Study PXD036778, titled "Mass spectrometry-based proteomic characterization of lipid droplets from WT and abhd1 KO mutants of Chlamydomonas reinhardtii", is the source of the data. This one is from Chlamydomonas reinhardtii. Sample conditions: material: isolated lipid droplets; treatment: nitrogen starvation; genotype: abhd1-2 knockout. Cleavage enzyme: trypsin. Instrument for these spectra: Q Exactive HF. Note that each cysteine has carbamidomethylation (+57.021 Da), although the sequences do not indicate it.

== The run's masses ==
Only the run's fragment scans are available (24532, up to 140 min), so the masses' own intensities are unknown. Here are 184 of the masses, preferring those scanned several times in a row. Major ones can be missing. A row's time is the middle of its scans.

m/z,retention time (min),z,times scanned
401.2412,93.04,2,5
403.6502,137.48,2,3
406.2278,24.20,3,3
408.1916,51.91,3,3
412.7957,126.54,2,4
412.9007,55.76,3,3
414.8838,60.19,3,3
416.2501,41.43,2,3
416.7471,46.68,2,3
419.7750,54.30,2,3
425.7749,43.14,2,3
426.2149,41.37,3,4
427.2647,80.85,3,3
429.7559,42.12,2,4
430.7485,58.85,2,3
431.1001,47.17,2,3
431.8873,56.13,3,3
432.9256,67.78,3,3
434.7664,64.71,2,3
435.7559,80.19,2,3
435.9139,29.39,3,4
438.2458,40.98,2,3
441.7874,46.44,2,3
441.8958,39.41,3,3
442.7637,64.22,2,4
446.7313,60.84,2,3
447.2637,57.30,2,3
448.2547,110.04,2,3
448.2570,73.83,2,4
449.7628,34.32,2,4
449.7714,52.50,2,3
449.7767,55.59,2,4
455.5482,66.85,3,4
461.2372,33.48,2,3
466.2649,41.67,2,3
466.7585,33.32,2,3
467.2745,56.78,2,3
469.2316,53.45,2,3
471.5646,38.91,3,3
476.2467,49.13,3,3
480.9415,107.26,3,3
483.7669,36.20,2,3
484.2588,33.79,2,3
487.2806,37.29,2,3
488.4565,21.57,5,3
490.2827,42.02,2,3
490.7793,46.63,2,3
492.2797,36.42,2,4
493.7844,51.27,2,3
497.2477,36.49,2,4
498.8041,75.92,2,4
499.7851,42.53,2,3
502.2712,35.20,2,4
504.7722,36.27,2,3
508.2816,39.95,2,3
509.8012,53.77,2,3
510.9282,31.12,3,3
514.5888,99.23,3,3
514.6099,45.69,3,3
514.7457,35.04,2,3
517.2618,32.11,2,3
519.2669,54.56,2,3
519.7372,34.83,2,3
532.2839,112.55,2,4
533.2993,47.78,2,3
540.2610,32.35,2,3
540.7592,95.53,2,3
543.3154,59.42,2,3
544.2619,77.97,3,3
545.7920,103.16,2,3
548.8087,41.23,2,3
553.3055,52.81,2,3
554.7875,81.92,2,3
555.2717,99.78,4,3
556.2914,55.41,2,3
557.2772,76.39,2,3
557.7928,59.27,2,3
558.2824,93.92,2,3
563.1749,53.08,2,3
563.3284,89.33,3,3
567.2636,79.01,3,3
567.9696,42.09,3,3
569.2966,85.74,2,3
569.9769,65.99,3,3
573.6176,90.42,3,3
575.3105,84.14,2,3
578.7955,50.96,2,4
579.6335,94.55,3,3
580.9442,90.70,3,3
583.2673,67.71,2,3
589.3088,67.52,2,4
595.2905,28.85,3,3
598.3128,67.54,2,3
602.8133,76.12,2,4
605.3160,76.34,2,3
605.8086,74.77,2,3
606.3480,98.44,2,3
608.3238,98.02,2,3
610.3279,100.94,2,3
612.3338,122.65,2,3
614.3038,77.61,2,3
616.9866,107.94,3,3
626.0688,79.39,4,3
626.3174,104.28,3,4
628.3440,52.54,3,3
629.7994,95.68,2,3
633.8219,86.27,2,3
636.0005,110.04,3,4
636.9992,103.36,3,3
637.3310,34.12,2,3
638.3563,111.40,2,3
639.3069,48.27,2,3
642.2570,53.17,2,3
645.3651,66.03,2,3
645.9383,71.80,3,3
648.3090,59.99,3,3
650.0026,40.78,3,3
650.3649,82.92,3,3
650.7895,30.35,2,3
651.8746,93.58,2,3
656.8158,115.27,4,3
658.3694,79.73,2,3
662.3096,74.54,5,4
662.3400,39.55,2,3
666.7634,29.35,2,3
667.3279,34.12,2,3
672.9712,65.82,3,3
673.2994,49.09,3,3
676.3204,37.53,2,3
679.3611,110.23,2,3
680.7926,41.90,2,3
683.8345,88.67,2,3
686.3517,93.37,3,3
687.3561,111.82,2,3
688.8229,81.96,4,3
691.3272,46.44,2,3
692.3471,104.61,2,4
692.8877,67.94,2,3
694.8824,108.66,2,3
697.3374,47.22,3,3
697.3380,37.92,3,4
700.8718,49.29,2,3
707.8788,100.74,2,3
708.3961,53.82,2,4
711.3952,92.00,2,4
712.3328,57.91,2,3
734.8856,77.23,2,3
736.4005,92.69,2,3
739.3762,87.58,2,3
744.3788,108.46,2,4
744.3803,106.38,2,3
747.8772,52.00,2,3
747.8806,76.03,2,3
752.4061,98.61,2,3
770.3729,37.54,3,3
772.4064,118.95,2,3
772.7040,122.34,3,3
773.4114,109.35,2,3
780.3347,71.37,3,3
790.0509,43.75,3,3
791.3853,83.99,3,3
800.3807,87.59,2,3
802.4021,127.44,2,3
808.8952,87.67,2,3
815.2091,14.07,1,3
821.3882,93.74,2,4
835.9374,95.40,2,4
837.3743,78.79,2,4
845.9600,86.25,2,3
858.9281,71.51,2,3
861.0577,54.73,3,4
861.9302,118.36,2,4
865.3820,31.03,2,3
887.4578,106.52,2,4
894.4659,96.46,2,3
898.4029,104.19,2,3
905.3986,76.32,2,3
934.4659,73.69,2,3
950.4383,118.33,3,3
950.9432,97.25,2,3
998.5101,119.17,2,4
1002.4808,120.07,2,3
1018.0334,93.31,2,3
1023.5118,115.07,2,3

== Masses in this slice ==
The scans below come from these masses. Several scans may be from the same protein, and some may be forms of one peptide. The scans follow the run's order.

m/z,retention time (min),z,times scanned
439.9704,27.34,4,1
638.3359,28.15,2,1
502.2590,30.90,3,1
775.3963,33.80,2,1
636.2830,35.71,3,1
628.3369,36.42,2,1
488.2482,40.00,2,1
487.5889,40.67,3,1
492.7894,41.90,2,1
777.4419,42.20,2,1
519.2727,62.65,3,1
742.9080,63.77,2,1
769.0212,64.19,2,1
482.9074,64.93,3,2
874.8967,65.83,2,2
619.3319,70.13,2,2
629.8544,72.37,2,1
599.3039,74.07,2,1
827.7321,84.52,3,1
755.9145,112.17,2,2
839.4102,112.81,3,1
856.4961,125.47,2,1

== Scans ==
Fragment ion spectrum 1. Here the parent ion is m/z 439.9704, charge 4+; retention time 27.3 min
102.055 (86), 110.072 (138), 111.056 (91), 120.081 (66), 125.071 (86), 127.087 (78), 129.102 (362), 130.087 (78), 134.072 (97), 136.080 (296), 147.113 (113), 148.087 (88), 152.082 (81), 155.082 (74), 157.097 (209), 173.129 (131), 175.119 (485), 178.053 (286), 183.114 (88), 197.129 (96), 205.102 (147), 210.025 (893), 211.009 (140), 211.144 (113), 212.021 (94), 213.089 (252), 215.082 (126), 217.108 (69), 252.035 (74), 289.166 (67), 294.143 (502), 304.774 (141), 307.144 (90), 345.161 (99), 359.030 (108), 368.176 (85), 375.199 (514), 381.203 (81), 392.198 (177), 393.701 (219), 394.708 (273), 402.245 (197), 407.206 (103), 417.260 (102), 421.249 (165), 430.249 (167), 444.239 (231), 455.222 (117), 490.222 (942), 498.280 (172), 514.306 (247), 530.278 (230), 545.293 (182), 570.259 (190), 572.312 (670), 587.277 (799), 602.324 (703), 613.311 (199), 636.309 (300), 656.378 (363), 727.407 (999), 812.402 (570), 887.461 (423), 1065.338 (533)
Peaks accounted for:
- 102.06: Imm-E
- 110.07: Imm-H
- 125.07: b2-NH3²⁺
- 175.12: y1
- 294.14: y5²⁺
- 375.20: y3
- 394.71: b8²⁺
- 444.24: b9²⁺
- 490.22: y4
- 530.28: b5-NH3
- 570.26: y5-NH3
- 587.28: y5
- 887.46: b9
Candidate peptides: {"KHSPPSGPVPDAPDAER": 0.90}
Source protein: Terpene cyclase/mutase family member (CHLRE_01g011100v5, A0A2K3E5J2)

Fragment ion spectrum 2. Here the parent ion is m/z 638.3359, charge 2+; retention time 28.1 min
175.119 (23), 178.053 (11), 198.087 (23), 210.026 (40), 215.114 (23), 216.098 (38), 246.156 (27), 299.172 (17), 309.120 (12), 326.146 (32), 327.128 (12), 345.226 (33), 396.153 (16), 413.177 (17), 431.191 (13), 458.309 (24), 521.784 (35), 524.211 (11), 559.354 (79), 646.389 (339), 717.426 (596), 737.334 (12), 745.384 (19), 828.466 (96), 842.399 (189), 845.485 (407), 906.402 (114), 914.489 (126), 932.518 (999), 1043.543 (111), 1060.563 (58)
Peaks accounted for:
- 175.12: y1
- 198.09: b3-H2O
- 216.10: b3
- 246.16: y2
- 326.15: b4-H2O
- 327.13: b4-NH3
- 345.23: y3
- 413.18: b5-H2O
- 431.19: b5
- 458.31: y4
- 521.78: y10-H2O²⁺
- 559.35: y5
- 646.39: y6
- 717.43: y7
- 828.47: y8-NH3
- 845.49: y8
- 932.52: y9
- 1043.54: y10-NH3
Candidate peptides: {"AGSQSQASTLVAR": 0.99}
Source protein: Protein transport protein Sec61 subunit beta (SEC61B, A8I6P9)

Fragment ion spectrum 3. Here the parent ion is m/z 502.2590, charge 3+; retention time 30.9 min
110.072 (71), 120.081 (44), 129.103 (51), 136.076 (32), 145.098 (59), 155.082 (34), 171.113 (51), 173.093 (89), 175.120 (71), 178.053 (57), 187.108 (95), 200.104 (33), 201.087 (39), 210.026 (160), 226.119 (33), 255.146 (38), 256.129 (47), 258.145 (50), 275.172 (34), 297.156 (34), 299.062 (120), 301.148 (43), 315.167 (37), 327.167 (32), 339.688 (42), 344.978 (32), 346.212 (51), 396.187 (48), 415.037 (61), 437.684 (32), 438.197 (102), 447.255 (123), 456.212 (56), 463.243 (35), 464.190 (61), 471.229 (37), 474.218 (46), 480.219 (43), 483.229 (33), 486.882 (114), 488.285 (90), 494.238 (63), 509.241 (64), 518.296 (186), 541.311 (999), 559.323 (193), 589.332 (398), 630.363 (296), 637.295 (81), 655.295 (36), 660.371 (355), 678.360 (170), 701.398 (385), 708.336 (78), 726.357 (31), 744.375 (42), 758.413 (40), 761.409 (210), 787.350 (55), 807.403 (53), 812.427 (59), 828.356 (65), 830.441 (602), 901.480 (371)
Peaks accounted for:
- 129.10: y1-H2O
- 145.10: a2
- 155.08: b2-H2O
- 173.09: b2
- 256.13: b3-H2O
- 258.15: y2-NH3
- 275.17: y2
- 315.17: ATAA internal
- 327.17: b4-H2O
- 346.21: y3
- 447.26: y4
- 456.21: b5-H2O
- 474.22: b5
- 518.30: y5
- 589.33: y6
- 660.37: y7
- 761.41: y8
Candidate peptides: {"ATTAEAQATAAATAQK": 0.99}
Source protein: Uncharacterized protein (CHLRE_17g707900v5, A8IR98)
Likely co-fragmented peptide: VAEAAAAIER [z=2] - b2 171.11, y1 175.12, y4 488.29, y5 559.32, y6 630.36, y7 701.40, y8 830.44, y9 901.48

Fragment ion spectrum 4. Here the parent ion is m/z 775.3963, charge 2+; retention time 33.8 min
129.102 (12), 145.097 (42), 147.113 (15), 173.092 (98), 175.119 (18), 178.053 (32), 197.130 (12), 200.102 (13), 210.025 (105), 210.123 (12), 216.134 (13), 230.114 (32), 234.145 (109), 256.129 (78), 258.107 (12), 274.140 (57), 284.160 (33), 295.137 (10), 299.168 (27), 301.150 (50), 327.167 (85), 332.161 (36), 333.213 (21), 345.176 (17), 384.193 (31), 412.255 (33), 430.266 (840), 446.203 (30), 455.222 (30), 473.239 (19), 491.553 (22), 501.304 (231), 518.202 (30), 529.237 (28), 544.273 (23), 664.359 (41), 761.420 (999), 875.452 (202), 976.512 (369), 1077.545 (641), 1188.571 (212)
Peaks accounted for:
- 129.10: y1-H2O
- 145.10: a2
- 147.11: y1
- 173.09: b2
- 197.13: PV internal
- 200.10: AQ internal
- 216.13: y2-H2O
- 230.11: QT internal
- 234.15: y2
- 256.13: b3-H2O
- 274.14: b3
- 284.16: PVS internal
- 301.15: TAQ internal
- 327.17: b4-H2O
- 332.16: PYA internal
- 333.21: y3
- 345.18: b4
- 412.26: y4-H2O
- 430.27: y4
- 446.20: NPYA internal
- 455.22: b5-H2O
- 473.24: b5
- 501.30: y5
- 761.42: y7
- 976.51: y9
Candidate peptides: {"TATAQTTNPYAPVSK": 0.99}
Source protein: Uncharacterized protein (CHLRE_17g705000v5, A8IPQ9)

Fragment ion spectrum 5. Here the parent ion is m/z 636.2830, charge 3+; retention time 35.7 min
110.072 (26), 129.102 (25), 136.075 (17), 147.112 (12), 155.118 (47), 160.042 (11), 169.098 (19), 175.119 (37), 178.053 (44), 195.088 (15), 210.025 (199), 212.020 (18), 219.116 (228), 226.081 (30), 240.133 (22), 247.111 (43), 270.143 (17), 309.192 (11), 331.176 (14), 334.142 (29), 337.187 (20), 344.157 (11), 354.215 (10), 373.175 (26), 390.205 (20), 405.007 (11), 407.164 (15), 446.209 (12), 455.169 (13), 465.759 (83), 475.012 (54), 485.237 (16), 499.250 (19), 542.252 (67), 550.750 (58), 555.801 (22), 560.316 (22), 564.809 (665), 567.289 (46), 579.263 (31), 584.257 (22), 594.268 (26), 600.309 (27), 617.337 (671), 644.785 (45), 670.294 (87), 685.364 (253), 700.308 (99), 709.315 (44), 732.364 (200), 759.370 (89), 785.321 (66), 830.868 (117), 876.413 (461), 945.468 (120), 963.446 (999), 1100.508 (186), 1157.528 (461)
Peaks accounted for:
- 110.07: Imm-H
- 175.12: y1
- 195.09: GH internal
- 219.12: a2
- 247.11: b2
- 270.14: b3-CH4SO
- 334.14: b3
- 390.21: y3
- 455.17: EMGH internal
- 550.75: y11²⁺
- 560.32: y5
- 579.26: y12²⁺
- 600.31: y6-NH3
- 617.34: y6
- 644.79: y13²⁺
- 700.31: y14-H2O²⁺
- 709.32: y14²⁺
- 732.36: y7
- 830.87: y17²⁺
- 876.41: y9
- 963.45: y10
- 1100.51: y11
- 1157.53: y12
Candidate peptides: {"M[+15.9949]VSGVEMGHSGSN[+0.9840]GGLTNR": 0.99}
Source protein: protein-S-isoprenylcysteine alpha-carbonyl methylesterase (CHLRE_02g119050v5, A0A2K3E3N0)

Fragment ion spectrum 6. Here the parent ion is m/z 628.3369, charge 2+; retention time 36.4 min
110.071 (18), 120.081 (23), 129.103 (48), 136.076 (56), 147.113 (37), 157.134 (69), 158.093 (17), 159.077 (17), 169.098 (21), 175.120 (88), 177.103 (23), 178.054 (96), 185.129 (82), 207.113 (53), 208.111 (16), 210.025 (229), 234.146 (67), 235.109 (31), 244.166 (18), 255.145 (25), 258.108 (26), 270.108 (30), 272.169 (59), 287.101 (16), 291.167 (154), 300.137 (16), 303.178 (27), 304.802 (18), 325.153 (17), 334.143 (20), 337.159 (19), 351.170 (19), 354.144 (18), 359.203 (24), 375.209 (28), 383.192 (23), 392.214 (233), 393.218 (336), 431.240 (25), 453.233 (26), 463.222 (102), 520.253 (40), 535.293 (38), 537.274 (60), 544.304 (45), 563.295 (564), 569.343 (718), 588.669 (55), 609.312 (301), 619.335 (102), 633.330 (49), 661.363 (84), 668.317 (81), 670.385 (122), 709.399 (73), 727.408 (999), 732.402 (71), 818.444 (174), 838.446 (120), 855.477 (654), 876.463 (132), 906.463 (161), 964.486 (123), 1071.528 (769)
Peaks accounted for:
- 157.13: a2
- 158.09: y1-NH3
- 159.08: AS internal
- 175.12: y1
- 185.13: b2
- 244.17: a3
- 255.15: y2-NH3
- 258.11: EQ internal
- 272.17: y2
- 359.20: y3
- 383.19: b4-H2O
- 569.34: y5
- 619.34: parent-H2O²⁺
- 670.39: y6
- 709.40: y7-H2O
- 727.41: y7
- 838.45: y8-NH3
- 855.48: y8
- 1071.53: y10
Candidate peptides: {"LASEQGTPLSPR": 0.99}
Source protein: Uncharacterized protein (CHLRE_10g448350v5, A0A2K3DB00)

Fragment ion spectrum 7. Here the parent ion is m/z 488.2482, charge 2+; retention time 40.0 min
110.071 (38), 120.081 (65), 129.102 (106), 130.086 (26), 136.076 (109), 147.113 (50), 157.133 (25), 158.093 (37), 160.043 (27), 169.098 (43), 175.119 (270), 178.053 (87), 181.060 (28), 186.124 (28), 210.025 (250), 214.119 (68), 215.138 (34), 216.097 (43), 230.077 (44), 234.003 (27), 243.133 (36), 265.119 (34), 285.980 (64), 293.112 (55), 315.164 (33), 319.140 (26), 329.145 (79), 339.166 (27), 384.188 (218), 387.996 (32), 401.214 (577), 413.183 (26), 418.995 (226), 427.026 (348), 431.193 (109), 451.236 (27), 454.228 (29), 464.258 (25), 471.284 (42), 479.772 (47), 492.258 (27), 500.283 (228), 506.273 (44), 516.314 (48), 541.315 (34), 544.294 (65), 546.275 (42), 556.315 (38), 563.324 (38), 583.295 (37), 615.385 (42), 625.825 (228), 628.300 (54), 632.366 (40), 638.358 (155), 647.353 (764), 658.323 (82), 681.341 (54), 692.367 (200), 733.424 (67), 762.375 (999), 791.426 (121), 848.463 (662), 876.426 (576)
Peaks accounted for:
- 120.08: Imm-F
- 158.09: y1-NH3
- 175.12: y1
- 186.12: a2
- 214.12: b2
- 230.08: ND internal
- 329.15: b3
- 384.19: y3-NH3
- 401.21: y3
- 500.28: y4
- 647.35: y5
- 762.38: y6
- 876.43: y7
Candidate peptides: {"VNDFVPER": 0.99}
Source protein: Uncharacterized protein (CHLRE_07g340850v5, A8ITR3)

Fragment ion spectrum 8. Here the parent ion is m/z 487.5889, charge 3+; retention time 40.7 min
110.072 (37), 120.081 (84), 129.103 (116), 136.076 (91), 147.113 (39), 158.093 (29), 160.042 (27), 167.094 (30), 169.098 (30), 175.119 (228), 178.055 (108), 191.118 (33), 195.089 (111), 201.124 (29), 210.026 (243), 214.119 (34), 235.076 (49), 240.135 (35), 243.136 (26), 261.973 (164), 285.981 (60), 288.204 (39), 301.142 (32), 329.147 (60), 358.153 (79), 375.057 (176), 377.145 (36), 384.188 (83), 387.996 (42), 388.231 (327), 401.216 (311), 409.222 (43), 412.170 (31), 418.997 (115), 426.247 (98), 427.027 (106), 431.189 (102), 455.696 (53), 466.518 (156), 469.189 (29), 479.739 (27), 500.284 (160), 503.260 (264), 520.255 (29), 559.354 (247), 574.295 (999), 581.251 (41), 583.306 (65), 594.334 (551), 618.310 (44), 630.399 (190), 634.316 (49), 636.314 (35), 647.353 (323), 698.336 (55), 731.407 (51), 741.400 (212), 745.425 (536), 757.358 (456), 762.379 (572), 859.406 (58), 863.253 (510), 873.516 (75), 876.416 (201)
Peaks accounted for:
- 110.07: Imm-H
- 136.08: Imm-Y
- 158.09: y1-NH3
- 167.09: a2
- 175.12: y1
- 195.09: b2
- 288.20: y2
- 358.15: b3
- 559.35: y5
- 630.40: y6
- 698.34: b6-H2O
- 745.43: y7
- 873.52: y8
Candidate peptides: {"GHYTEKDAASLIR": 0.95}
Source protein: Uncharacterized protein (CHLRE_17g705000v5, A8IPQ9)

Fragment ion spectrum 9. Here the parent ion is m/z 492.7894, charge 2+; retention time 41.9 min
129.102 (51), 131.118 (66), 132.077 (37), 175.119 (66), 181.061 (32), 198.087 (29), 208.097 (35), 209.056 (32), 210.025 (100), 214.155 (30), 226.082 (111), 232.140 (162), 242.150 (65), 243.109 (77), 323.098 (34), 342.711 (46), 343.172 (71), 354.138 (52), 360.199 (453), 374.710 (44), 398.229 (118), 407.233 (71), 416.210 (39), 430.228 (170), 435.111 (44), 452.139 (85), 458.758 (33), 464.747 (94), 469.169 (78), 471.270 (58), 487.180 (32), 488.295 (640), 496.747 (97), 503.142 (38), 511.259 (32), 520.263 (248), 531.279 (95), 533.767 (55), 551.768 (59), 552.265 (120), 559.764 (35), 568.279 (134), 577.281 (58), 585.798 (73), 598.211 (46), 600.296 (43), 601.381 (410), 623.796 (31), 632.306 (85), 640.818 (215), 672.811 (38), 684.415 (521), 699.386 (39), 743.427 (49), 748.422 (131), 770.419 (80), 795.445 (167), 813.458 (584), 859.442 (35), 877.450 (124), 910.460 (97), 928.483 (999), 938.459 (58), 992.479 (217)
Peaks accounted for:
- 129.10: y1-H2O
- 214.16: a2
- 242.15: b2
- 430.23: y4
- 531.28: y5
- 743.43: y7
Candidate peptides: {"QILVTPDAK": 0.90}
Source protein: Uncharacterized membrane protein ycf78 (ycf78, P36495)

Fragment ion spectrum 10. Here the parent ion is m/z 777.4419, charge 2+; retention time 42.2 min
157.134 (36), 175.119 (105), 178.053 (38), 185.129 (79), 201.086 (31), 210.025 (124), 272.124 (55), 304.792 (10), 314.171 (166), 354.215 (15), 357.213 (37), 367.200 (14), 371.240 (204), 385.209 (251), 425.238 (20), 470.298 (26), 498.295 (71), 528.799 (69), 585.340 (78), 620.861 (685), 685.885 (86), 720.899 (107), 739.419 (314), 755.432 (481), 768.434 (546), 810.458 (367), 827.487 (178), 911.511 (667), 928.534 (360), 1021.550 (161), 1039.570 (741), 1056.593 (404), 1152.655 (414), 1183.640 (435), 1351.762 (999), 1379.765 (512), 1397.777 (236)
Peaks accounted for:
- 157.13: a2
- 175.12: y1
- 185.13: b2
- 201.09: AE internal
- 272.12: AEA internal
- 314.17: b3
- 354.22: y3-NH3
- 357.21: a4
- 367.20: b4-H2O
- 371.24: y3
- 385.21: b4
- 470.30: a5
- 498.30: b5
- 528.80: y10²⁺
- 585.34: y11²⁺
- 620.86: y12²⁺
- 720.90: y14²⁺
- 739.42: y7-NH3
- 768.43: parent-H2O²⁺
- 810.46: y8-NH3
- 827.49: y8
- 911.51: y9-NH3
- 928.53: y9
- 1039.57: y10-NH3
- 1056.59: y10
- 1152.66: y11-NH3
- 1183.64: b12
- 1351.76: a14
- 1379.77: b14
Candidate peptides: {"LAEALQTAGATRPVR": 0.99}
Source protein: protein-S-isoprenylcysteine alpha-carbonyl methylesterase (CHLRE_02g119050v5, A0A2K3E3N0)

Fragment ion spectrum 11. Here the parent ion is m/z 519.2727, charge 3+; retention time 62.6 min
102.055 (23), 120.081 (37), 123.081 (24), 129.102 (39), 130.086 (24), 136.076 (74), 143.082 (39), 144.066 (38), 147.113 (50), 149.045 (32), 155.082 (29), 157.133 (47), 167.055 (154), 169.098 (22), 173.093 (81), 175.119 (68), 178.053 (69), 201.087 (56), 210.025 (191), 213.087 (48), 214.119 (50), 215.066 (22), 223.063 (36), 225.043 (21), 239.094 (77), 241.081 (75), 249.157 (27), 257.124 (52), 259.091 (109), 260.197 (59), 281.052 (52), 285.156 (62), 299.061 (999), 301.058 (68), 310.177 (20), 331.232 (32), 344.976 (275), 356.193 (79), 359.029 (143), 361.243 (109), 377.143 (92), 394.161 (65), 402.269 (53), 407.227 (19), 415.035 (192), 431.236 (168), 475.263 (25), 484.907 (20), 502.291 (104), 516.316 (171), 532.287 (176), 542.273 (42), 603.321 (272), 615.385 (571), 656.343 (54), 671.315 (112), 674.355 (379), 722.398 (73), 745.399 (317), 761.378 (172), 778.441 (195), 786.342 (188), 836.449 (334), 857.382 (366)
Peaks accounted for:
- 102.06: Imm-E
- 129.10: y1-H2O
- 130.09: y1-NH3
- 143.08: b2
- 147.11: y1
- 214.12: b3
- 260.20: y2
- 285.16: b4
- 356.19: b5
- 674.36: y6-H2O
Candidate peptides: {"AAAAAAGLHEEVM[+15.9949]GLK picked at isotope +1": 0.45}
Source protein: ABC transmembrane type-1 domain-containing protein (CHLRE_03g160953v5, A0A2K3DWD8), if the peptide is right

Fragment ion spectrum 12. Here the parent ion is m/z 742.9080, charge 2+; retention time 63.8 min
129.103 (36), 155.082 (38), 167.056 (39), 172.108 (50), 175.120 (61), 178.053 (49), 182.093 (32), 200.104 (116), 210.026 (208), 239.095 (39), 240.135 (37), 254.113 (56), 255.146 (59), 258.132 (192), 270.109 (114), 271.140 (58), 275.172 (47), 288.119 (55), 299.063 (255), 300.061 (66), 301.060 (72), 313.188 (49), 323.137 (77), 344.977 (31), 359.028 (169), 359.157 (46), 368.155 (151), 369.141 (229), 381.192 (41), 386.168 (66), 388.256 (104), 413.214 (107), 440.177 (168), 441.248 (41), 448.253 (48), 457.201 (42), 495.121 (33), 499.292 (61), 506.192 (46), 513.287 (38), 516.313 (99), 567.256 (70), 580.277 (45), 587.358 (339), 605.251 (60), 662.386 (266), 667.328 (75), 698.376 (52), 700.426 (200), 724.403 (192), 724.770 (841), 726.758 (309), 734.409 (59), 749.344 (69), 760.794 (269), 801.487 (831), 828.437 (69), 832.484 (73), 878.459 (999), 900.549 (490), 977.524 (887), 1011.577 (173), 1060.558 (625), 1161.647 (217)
Peaks accounted for:
- 129.10: y1-H2O
- 172.11: a2
- 182.09: b2-H2O
- 200.10: b2
- 254.11: b3-NH3
- 271.14: b3
- 275.17: y2
- 313.19: IAQ internal
- 368.16: b4-H2O
- 369.14: b4-NH3
- 386.17: b4
- 388.26: y3
- 440.18: b5-NH3
- 441.25: AQLQ internal
- 457.20: b5
- 499.29: y4-NH3
- 516.31: y4
- 567.26: b6-H2O
- 587.36: y5
- 700.43: y6
- 801.49: y7
- 900.55: y8
- 1011.58: y9-NH3
Candidate peptides: {"QAADAQVTIAQLQK": 0.99}
Source protein: Uncharacterized protein (CHLRE_17g707900v5, A8IR98)
Likely co-fragmented peptide: DTAAM[+15.9949]VTDTIATTR [z=2] - y1 175.12, b3 288.12, b4 359.16, y4 448.25, b5 506.19, y6 662.39, y8 878.46, y9 977.52

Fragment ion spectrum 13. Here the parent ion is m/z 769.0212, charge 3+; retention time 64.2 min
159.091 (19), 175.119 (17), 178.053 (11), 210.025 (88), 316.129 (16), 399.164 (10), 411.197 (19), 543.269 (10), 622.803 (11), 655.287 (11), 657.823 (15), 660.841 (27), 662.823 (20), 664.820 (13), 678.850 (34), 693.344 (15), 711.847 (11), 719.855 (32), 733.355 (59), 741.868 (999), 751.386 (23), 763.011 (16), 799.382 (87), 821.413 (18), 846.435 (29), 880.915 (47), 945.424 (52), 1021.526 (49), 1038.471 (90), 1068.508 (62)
Peaks accounted for:
- 159.09: Imm-W
- 175.12: y1
- 316.13: WE internal
- 399.16: b3-NH3
- 543.27: y9²⁺
- 657.82: y12²⁺
- 693.34: y13²⁺
- 733.36: y14-NH3²⁺
- 741.87: y14²⁺
- 763.01: parent-H2O³⁺
- 799.38: y15²⁺
- 880.92: y16²⁺
- 945.42: y17²⁺
- 1038.47: y18²⁺
- 1068.51: y9-NH3
Candidate peptides: {"QTWEYDPAAGTPEQRAEAER": 0.90}
Source protein: Terpene cyclase/mutase family member (CHLRE_01g011100v5, A0A2K3E5J2)

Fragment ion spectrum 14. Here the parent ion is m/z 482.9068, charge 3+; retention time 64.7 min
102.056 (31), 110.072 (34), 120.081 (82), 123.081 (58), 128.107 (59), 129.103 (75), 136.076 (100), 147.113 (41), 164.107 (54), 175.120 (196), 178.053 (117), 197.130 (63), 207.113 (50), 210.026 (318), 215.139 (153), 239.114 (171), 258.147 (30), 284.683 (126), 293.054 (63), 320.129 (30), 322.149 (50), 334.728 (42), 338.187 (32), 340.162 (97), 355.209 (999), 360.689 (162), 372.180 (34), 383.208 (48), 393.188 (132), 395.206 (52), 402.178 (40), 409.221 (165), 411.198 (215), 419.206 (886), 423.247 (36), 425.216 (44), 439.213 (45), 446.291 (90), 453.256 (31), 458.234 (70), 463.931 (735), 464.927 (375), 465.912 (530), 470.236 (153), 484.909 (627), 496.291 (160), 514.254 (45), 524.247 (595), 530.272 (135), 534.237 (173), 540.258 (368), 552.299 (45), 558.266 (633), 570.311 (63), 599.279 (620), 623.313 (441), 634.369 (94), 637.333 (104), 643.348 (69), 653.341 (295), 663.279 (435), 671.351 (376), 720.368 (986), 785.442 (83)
Peaks accounted for:
- 102.06: Imm-E
- 110.07: Imm-H
- 120.08: Imm-F
- 175.12: y1
- 239.11: b2
- 322.15: y2
- 340.16: b3
- 355.21: y3-CH4SO
- 393.19: b4-H2O
- 402.18: y3-NH3
- 411.20: b4
- 419.21: y3
- 470.24: y4-CH4SO
- 530.27: a5
- 534.24: y4
- 540.26: b5-H2O
- 558.27: b5
- 599.28: y5-CH4SO
- 653.34: b6-H2O
- 663.28: y5
- 671.35: b6
Candidate peptides: {"THTAFLLEDPM[+15.9949]R": 0.99}
Source protein: protein-S-isoprenylcysteine alpha-carbonyl methylesterase (CHLRE_02g119050v5, A0A2K3E3N0)

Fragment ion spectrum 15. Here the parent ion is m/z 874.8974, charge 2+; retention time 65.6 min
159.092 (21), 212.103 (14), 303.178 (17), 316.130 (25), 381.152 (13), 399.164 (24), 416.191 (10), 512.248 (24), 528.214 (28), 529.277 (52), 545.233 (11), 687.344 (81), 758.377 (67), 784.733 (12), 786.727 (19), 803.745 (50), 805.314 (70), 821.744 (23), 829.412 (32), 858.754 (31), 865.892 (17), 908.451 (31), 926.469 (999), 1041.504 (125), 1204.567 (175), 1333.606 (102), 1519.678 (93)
Peaks accounted for:
- 159.09: Imm-W
- 212.10: b2-H2O
- 303.18: y2
- 316.13: WE internal
- 399.16: b3-NH3
- 416.19: b3
- 512.25: y4-NH3
- 528.21: b4-NH3
- 529.28: y4
- 545.23: b4
- 687.34: y6
- 758.38: y7
- 805.31: b6-H2O
- 829.41: y8
- 865.89: parent-H2O²⁺
- 908.45: y9-H2O
- 926.47: y9
- 1041.50: y10
- 1204.57: y11
- 1333.61: y12
- 1519.68: y13
Candidate peptides: {"QTWEYDPAAGTPEQR": 0.99}
Source protein: Terpene cyclase/mutase family member (CHLRE_01g011100v5, A0A2K3E5J2)

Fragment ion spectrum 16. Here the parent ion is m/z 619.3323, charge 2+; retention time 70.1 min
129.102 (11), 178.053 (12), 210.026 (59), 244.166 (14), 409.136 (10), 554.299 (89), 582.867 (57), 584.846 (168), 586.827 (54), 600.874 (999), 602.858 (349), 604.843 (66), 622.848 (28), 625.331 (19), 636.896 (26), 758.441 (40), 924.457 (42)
Peaks accounted for:
- 129.10: y1-H2O
- 554.30: y4
- 625.33: y5
- 924.46: y8
Candidate peptides: {"LTVGNQAPYFK": 0.90}
Source protein: Uncharacterized membrane protein ycf78 (ycf78, P36495)

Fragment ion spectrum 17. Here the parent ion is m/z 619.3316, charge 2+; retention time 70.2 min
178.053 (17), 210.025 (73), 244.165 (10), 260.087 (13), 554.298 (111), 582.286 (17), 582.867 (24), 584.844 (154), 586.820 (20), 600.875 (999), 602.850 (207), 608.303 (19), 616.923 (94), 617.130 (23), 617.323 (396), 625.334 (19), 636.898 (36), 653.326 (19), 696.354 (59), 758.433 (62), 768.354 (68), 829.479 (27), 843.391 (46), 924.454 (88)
The same precursor as scan 16 and at about the same time. Recurring here: that scan's y4, y5 and y8.
Peaks accounted for:
- 554.30: y4
- 608.30: y5-NH3
- 625.33: y5
- 924.45: y8
Candidate peptides: {"LTVGNQAPYFK": 0.90}
Source protein: Uncharacterized membrane protein ycf78 (ycf78, P36495)

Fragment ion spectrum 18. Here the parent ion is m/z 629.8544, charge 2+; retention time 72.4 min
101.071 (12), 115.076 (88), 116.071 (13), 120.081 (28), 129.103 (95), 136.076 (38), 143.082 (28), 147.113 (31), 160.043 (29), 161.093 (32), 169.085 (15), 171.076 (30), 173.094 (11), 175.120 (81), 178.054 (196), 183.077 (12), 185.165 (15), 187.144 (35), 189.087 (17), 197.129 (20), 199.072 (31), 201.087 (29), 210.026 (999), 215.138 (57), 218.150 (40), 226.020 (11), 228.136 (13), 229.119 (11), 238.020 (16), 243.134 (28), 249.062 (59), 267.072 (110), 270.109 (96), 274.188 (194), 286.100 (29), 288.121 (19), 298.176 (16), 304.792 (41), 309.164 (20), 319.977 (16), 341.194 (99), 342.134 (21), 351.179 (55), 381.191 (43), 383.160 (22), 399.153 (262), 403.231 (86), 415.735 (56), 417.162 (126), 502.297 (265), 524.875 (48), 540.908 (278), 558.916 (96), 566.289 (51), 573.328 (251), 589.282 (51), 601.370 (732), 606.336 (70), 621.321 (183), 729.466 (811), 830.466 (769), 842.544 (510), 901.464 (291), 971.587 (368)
Peaks accounted for:
- 173.09: a2
- 175.12: y1
- 183.08: b2-H2O
- 201.09: b2
- 215.14: EL-CO internal
- 229.12: VE internal
- 243.13: EL internal
- 270.11: b3-H2O
- 274.19: y2
- 288.12: b3
- 399.15: b4-H2O
- 403.23: y3
- 417.16: b4
- 502.30: y4
- 573.33: y10²⁺
- 601.37: y5
- 729.47: y6
- 842.54: y7
- 971.59: y8
Candidate peptides: {"[+42.0106]-ASSELKVVEVR": 0.99}
Source protein: SMP-LTD domain-containing protein (CHLRE_01g044650v5, A0A2K3E7M4)

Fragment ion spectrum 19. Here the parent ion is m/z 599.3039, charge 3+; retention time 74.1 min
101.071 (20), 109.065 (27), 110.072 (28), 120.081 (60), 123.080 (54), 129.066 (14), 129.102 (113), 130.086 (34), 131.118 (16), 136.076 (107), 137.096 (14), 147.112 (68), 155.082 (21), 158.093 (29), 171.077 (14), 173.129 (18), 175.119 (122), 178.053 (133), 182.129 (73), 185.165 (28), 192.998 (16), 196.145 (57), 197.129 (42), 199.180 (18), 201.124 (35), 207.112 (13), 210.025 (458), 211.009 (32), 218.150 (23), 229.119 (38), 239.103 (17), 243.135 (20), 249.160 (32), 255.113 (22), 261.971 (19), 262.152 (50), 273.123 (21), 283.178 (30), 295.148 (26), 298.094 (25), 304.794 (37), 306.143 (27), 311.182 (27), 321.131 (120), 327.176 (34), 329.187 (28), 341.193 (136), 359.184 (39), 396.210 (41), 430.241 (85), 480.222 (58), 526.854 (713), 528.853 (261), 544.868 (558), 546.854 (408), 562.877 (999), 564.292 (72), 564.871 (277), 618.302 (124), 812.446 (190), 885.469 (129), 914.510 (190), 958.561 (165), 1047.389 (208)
Peaks accounted for: nothing assigned
Candidate peptides: unknown

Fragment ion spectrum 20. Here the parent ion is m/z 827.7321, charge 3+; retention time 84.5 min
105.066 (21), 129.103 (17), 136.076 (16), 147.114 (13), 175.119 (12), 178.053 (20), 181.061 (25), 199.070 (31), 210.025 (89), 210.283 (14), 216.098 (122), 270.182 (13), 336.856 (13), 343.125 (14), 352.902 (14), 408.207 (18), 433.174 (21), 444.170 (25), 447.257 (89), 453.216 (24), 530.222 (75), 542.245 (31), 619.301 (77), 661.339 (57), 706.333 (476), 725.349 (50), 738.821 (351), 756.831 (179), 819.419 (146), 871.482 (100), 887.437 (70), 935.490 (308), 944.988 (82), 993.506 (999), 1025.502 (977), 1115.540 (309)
Peaks accounted for:
- 129.10: y1-H2O
- 136.08: Imm-Y
- 147.11: y1
- 199.07: b2-NH3
- 216.10: b2
- 408.21: y4
- 433.17: PGYD internal
- 530.22: PPGYD internal
- 725.35: y7
- 871.48: y9-CH4SO
- 935.49: y9
- 993.51: y20-CH4SO²⁺
- 1025.50: y20²⁺
- 1115.54: b22-H2O²⁺
Candidate peptides: {"SQTDPPGYDASIAKDPIGM[+15.9949]LSSSK": 0.90}
Source protein: ER membrane protein complex subunit 4 (CHLRE_07g351700v5, A0A2K3DLB9)

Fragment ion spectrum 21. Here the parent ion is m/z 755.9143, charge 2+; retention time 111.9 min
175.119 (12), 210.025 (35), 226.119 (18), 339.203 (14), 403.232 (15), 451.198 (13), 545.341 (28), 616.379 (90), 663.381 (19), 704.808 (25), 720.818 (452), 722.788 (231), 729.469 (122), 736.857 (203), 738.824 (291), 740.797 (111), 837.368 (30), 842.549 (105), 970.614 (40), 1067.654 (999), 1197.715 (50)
Peaks accounted for:
- 175.12: y1
- 226.12: PQ internal
- 339.20: PQL internal
- 545.34: y5
- 616.38: y6
- 729.47: y7
- 842.55: y8
- 970.61: y9
- 1067.65: y10
Candidate peptides: {"GAADEPQLIASGILR": 0.99}
Source protein: Uncharacterized protein (CHLRE_18g749397v5, A0A2K3CNJ8)

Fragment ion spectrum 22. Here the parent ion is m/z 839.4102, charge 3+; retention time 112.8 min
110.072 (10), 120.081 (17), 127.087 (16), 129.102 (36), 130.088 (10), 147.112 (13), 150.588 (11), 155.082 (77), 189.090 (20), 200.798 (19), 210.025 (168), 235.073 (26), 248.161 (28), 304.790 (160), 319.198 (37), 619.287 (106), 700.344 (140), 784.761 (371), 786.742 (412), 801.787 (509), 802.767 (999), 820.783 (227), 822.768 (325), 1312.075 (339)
Peaks accounted for: nothing assigned
Candidate peptides: none found

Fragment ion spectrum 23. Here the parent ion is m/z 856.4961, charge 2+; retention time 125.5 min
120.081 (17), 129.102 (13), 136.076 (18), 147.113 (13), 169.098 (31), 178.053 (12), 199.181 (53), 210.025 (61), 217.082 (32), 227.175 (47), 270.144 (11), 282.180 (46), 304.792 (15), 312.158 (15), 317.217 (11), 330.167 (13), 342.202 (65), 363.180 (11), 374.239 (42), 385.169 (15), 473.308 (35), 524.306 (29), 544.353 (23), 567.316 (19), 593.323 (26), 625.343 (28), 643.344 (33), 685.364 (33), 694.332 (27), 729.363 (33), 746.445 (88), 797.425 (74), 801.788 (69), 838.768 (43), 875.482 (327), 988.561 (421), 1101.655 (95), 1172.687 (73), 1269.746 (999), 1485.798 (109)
Peaks accounted for:
- 129.10: y1-H2O
- 147.11: y1
- 169.10: PA internal
- 199.18: a2
- 217.08: DT internal
- 227.18: b2
- 270.14: TPA internal
- 282.18: PAL internal
- 317.22: y3
- 330.17: LDT internal
- 342.20: b3
- 374.24: y4
- 385.17: DTPA internal
- 473.31: y5
- 524.31: PALLE internal
- 544.35: y6
- 593.32: b6-H2O
- 746.45: y8
- 875.48: y9
- 988.56: y10
- 1101.66: y11
- 1172.69: y12
- 1269.75: y13
- 1485.80: y15
Candidate peptides: {"ILDTPALLETTAVGGIK": 0.99}
Source protein: Uncharacterized protein (CHLRE_11g482900v5, A8J7A7)

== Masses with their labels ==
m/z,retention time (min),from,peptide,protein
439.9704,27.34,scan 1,KHSPPSGPVPDAPDAER,Terpene cyclase/mutase family member (A0A2K3E5J2)
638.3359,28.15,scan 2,AGSQSQASTLVAR,SEC61B
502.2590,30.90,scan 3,ATTAEAQATAAATAQK,Uncharacterized protein (A8IR98)
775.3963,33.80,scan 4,TATAQTTNPYAPVSK,Uncharacterized protein (A8IPQ9)
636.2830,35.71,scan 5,M[+15.9949]VSGVEMGHSGSN[+0.9840]GGLTNR,protein-S-isoprenylcysteine alpha-carbonyl methylesterase (A0A2K3E3N0)
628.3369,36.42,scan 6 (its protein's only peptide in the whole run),LASEQGTPLSPR,Uncharacterized protein (A0A2K3DB00) (rests on one peptide)
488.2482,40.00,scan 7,VNDFVPER,Uncharacterized protein (A8ITR3)
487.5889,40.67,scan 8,GHYTEKDAASLIR,Uncharacterized protein (A8IPQ9)
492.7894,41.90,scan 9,QILVTPDAK,ycf78
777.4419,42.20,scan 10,LAEALQTAGATRPVR,protein-S-isoprenylcysteine alpha-carbonyl methylesterase (A0A2K3E3N0)
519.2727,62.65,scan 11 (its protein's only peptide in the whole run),AAAAAAGLHEEVM[+15.9949]GLK picked at isotope +1 (only a guess),"ABC transmembrane type-1 domain-containing protein (A0A2K3DWD8), if the peptide is right (rests on one peptide)"
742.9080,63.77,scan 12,QAADAQVTIAQLQK,Uncharacterized protein (A8IR98)
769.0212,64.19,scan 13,QTWEYDPAAGTPEQRAEAER,Terpene cyclase/mutase family member (A0A2K3E5J2)
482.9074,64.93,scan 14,THTAFLLEDPM[+15.9949]R,protein-S-isoprenylcysteine alpha-carbonyl methylesterase (A0A2K3E3N0)
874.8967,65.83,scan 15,QTWEYDPAAGTPEQR,Terpene cyclase/mutase family member (A0A2K3E5J2)
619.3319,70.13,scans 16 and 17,LTVGNQAPYFK,ycf78
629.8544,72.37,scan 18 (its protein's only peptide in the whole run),[+42.0106]-ASSELKVVEVR,SMP-LTD domain-containing protein (A0A2K3E7M4) (rests on one peptide)
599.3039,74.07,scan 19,unknown,-
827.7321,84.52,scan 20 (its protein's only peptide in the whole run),SQTDPPGYDASIAKDPIGM[+15.9949]LSSSK,ER membrane protein complex subunit 4 (A0A2K3DLB9) (rests on one peptide)
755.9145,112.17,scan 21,GAADEPQLIASGILR,Uncharacterized protein (A0A2K3CNJ8)
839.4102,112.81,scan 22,unknown,-
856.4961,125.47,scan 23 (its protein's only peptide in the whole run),ILDTPALLETTAVGGIK,Uncharacterized protein (A8J7A7) (rests on one peptide)

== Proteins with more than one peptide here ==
- Scans 1, 13 and 15: 3 peptides of Terpene cyclase/mutase family member (CHLRE_01g011100v5, A0A2K3E5J2). These scans cover residues 25-44 and 76-92 of its 774 residues.
- Scans 3 and 12: 2 peptides of Uncharacterized protein (CHLRE_17g707900v5, A8IR98). These scans cover residues 111-140 of its 355 residues.
- Scans 4 and 8: 2 peptides of Uncharacterized protein (CHLRE_17g705000v5, A8IPQ9). These scans cover residues 136-150 and 265-277 of its 613 residues.
- Scans 5, 10 and 14: 3 peptides of protein-S-isoprenylcysteine alpha-carbonyl methylesterase (CHLRE_02g119050v5, A0A2K3E3N0). These scans cover residues 1-19, 453-467 and 475-486 of its 550 residues.
- Scans 9, 16 and 17: 2 peptides of Uncharacterized membrane protein ycf78 (ycf78, P36495). These scans cover residues 632-640 and 708-718 of its 1995 residues.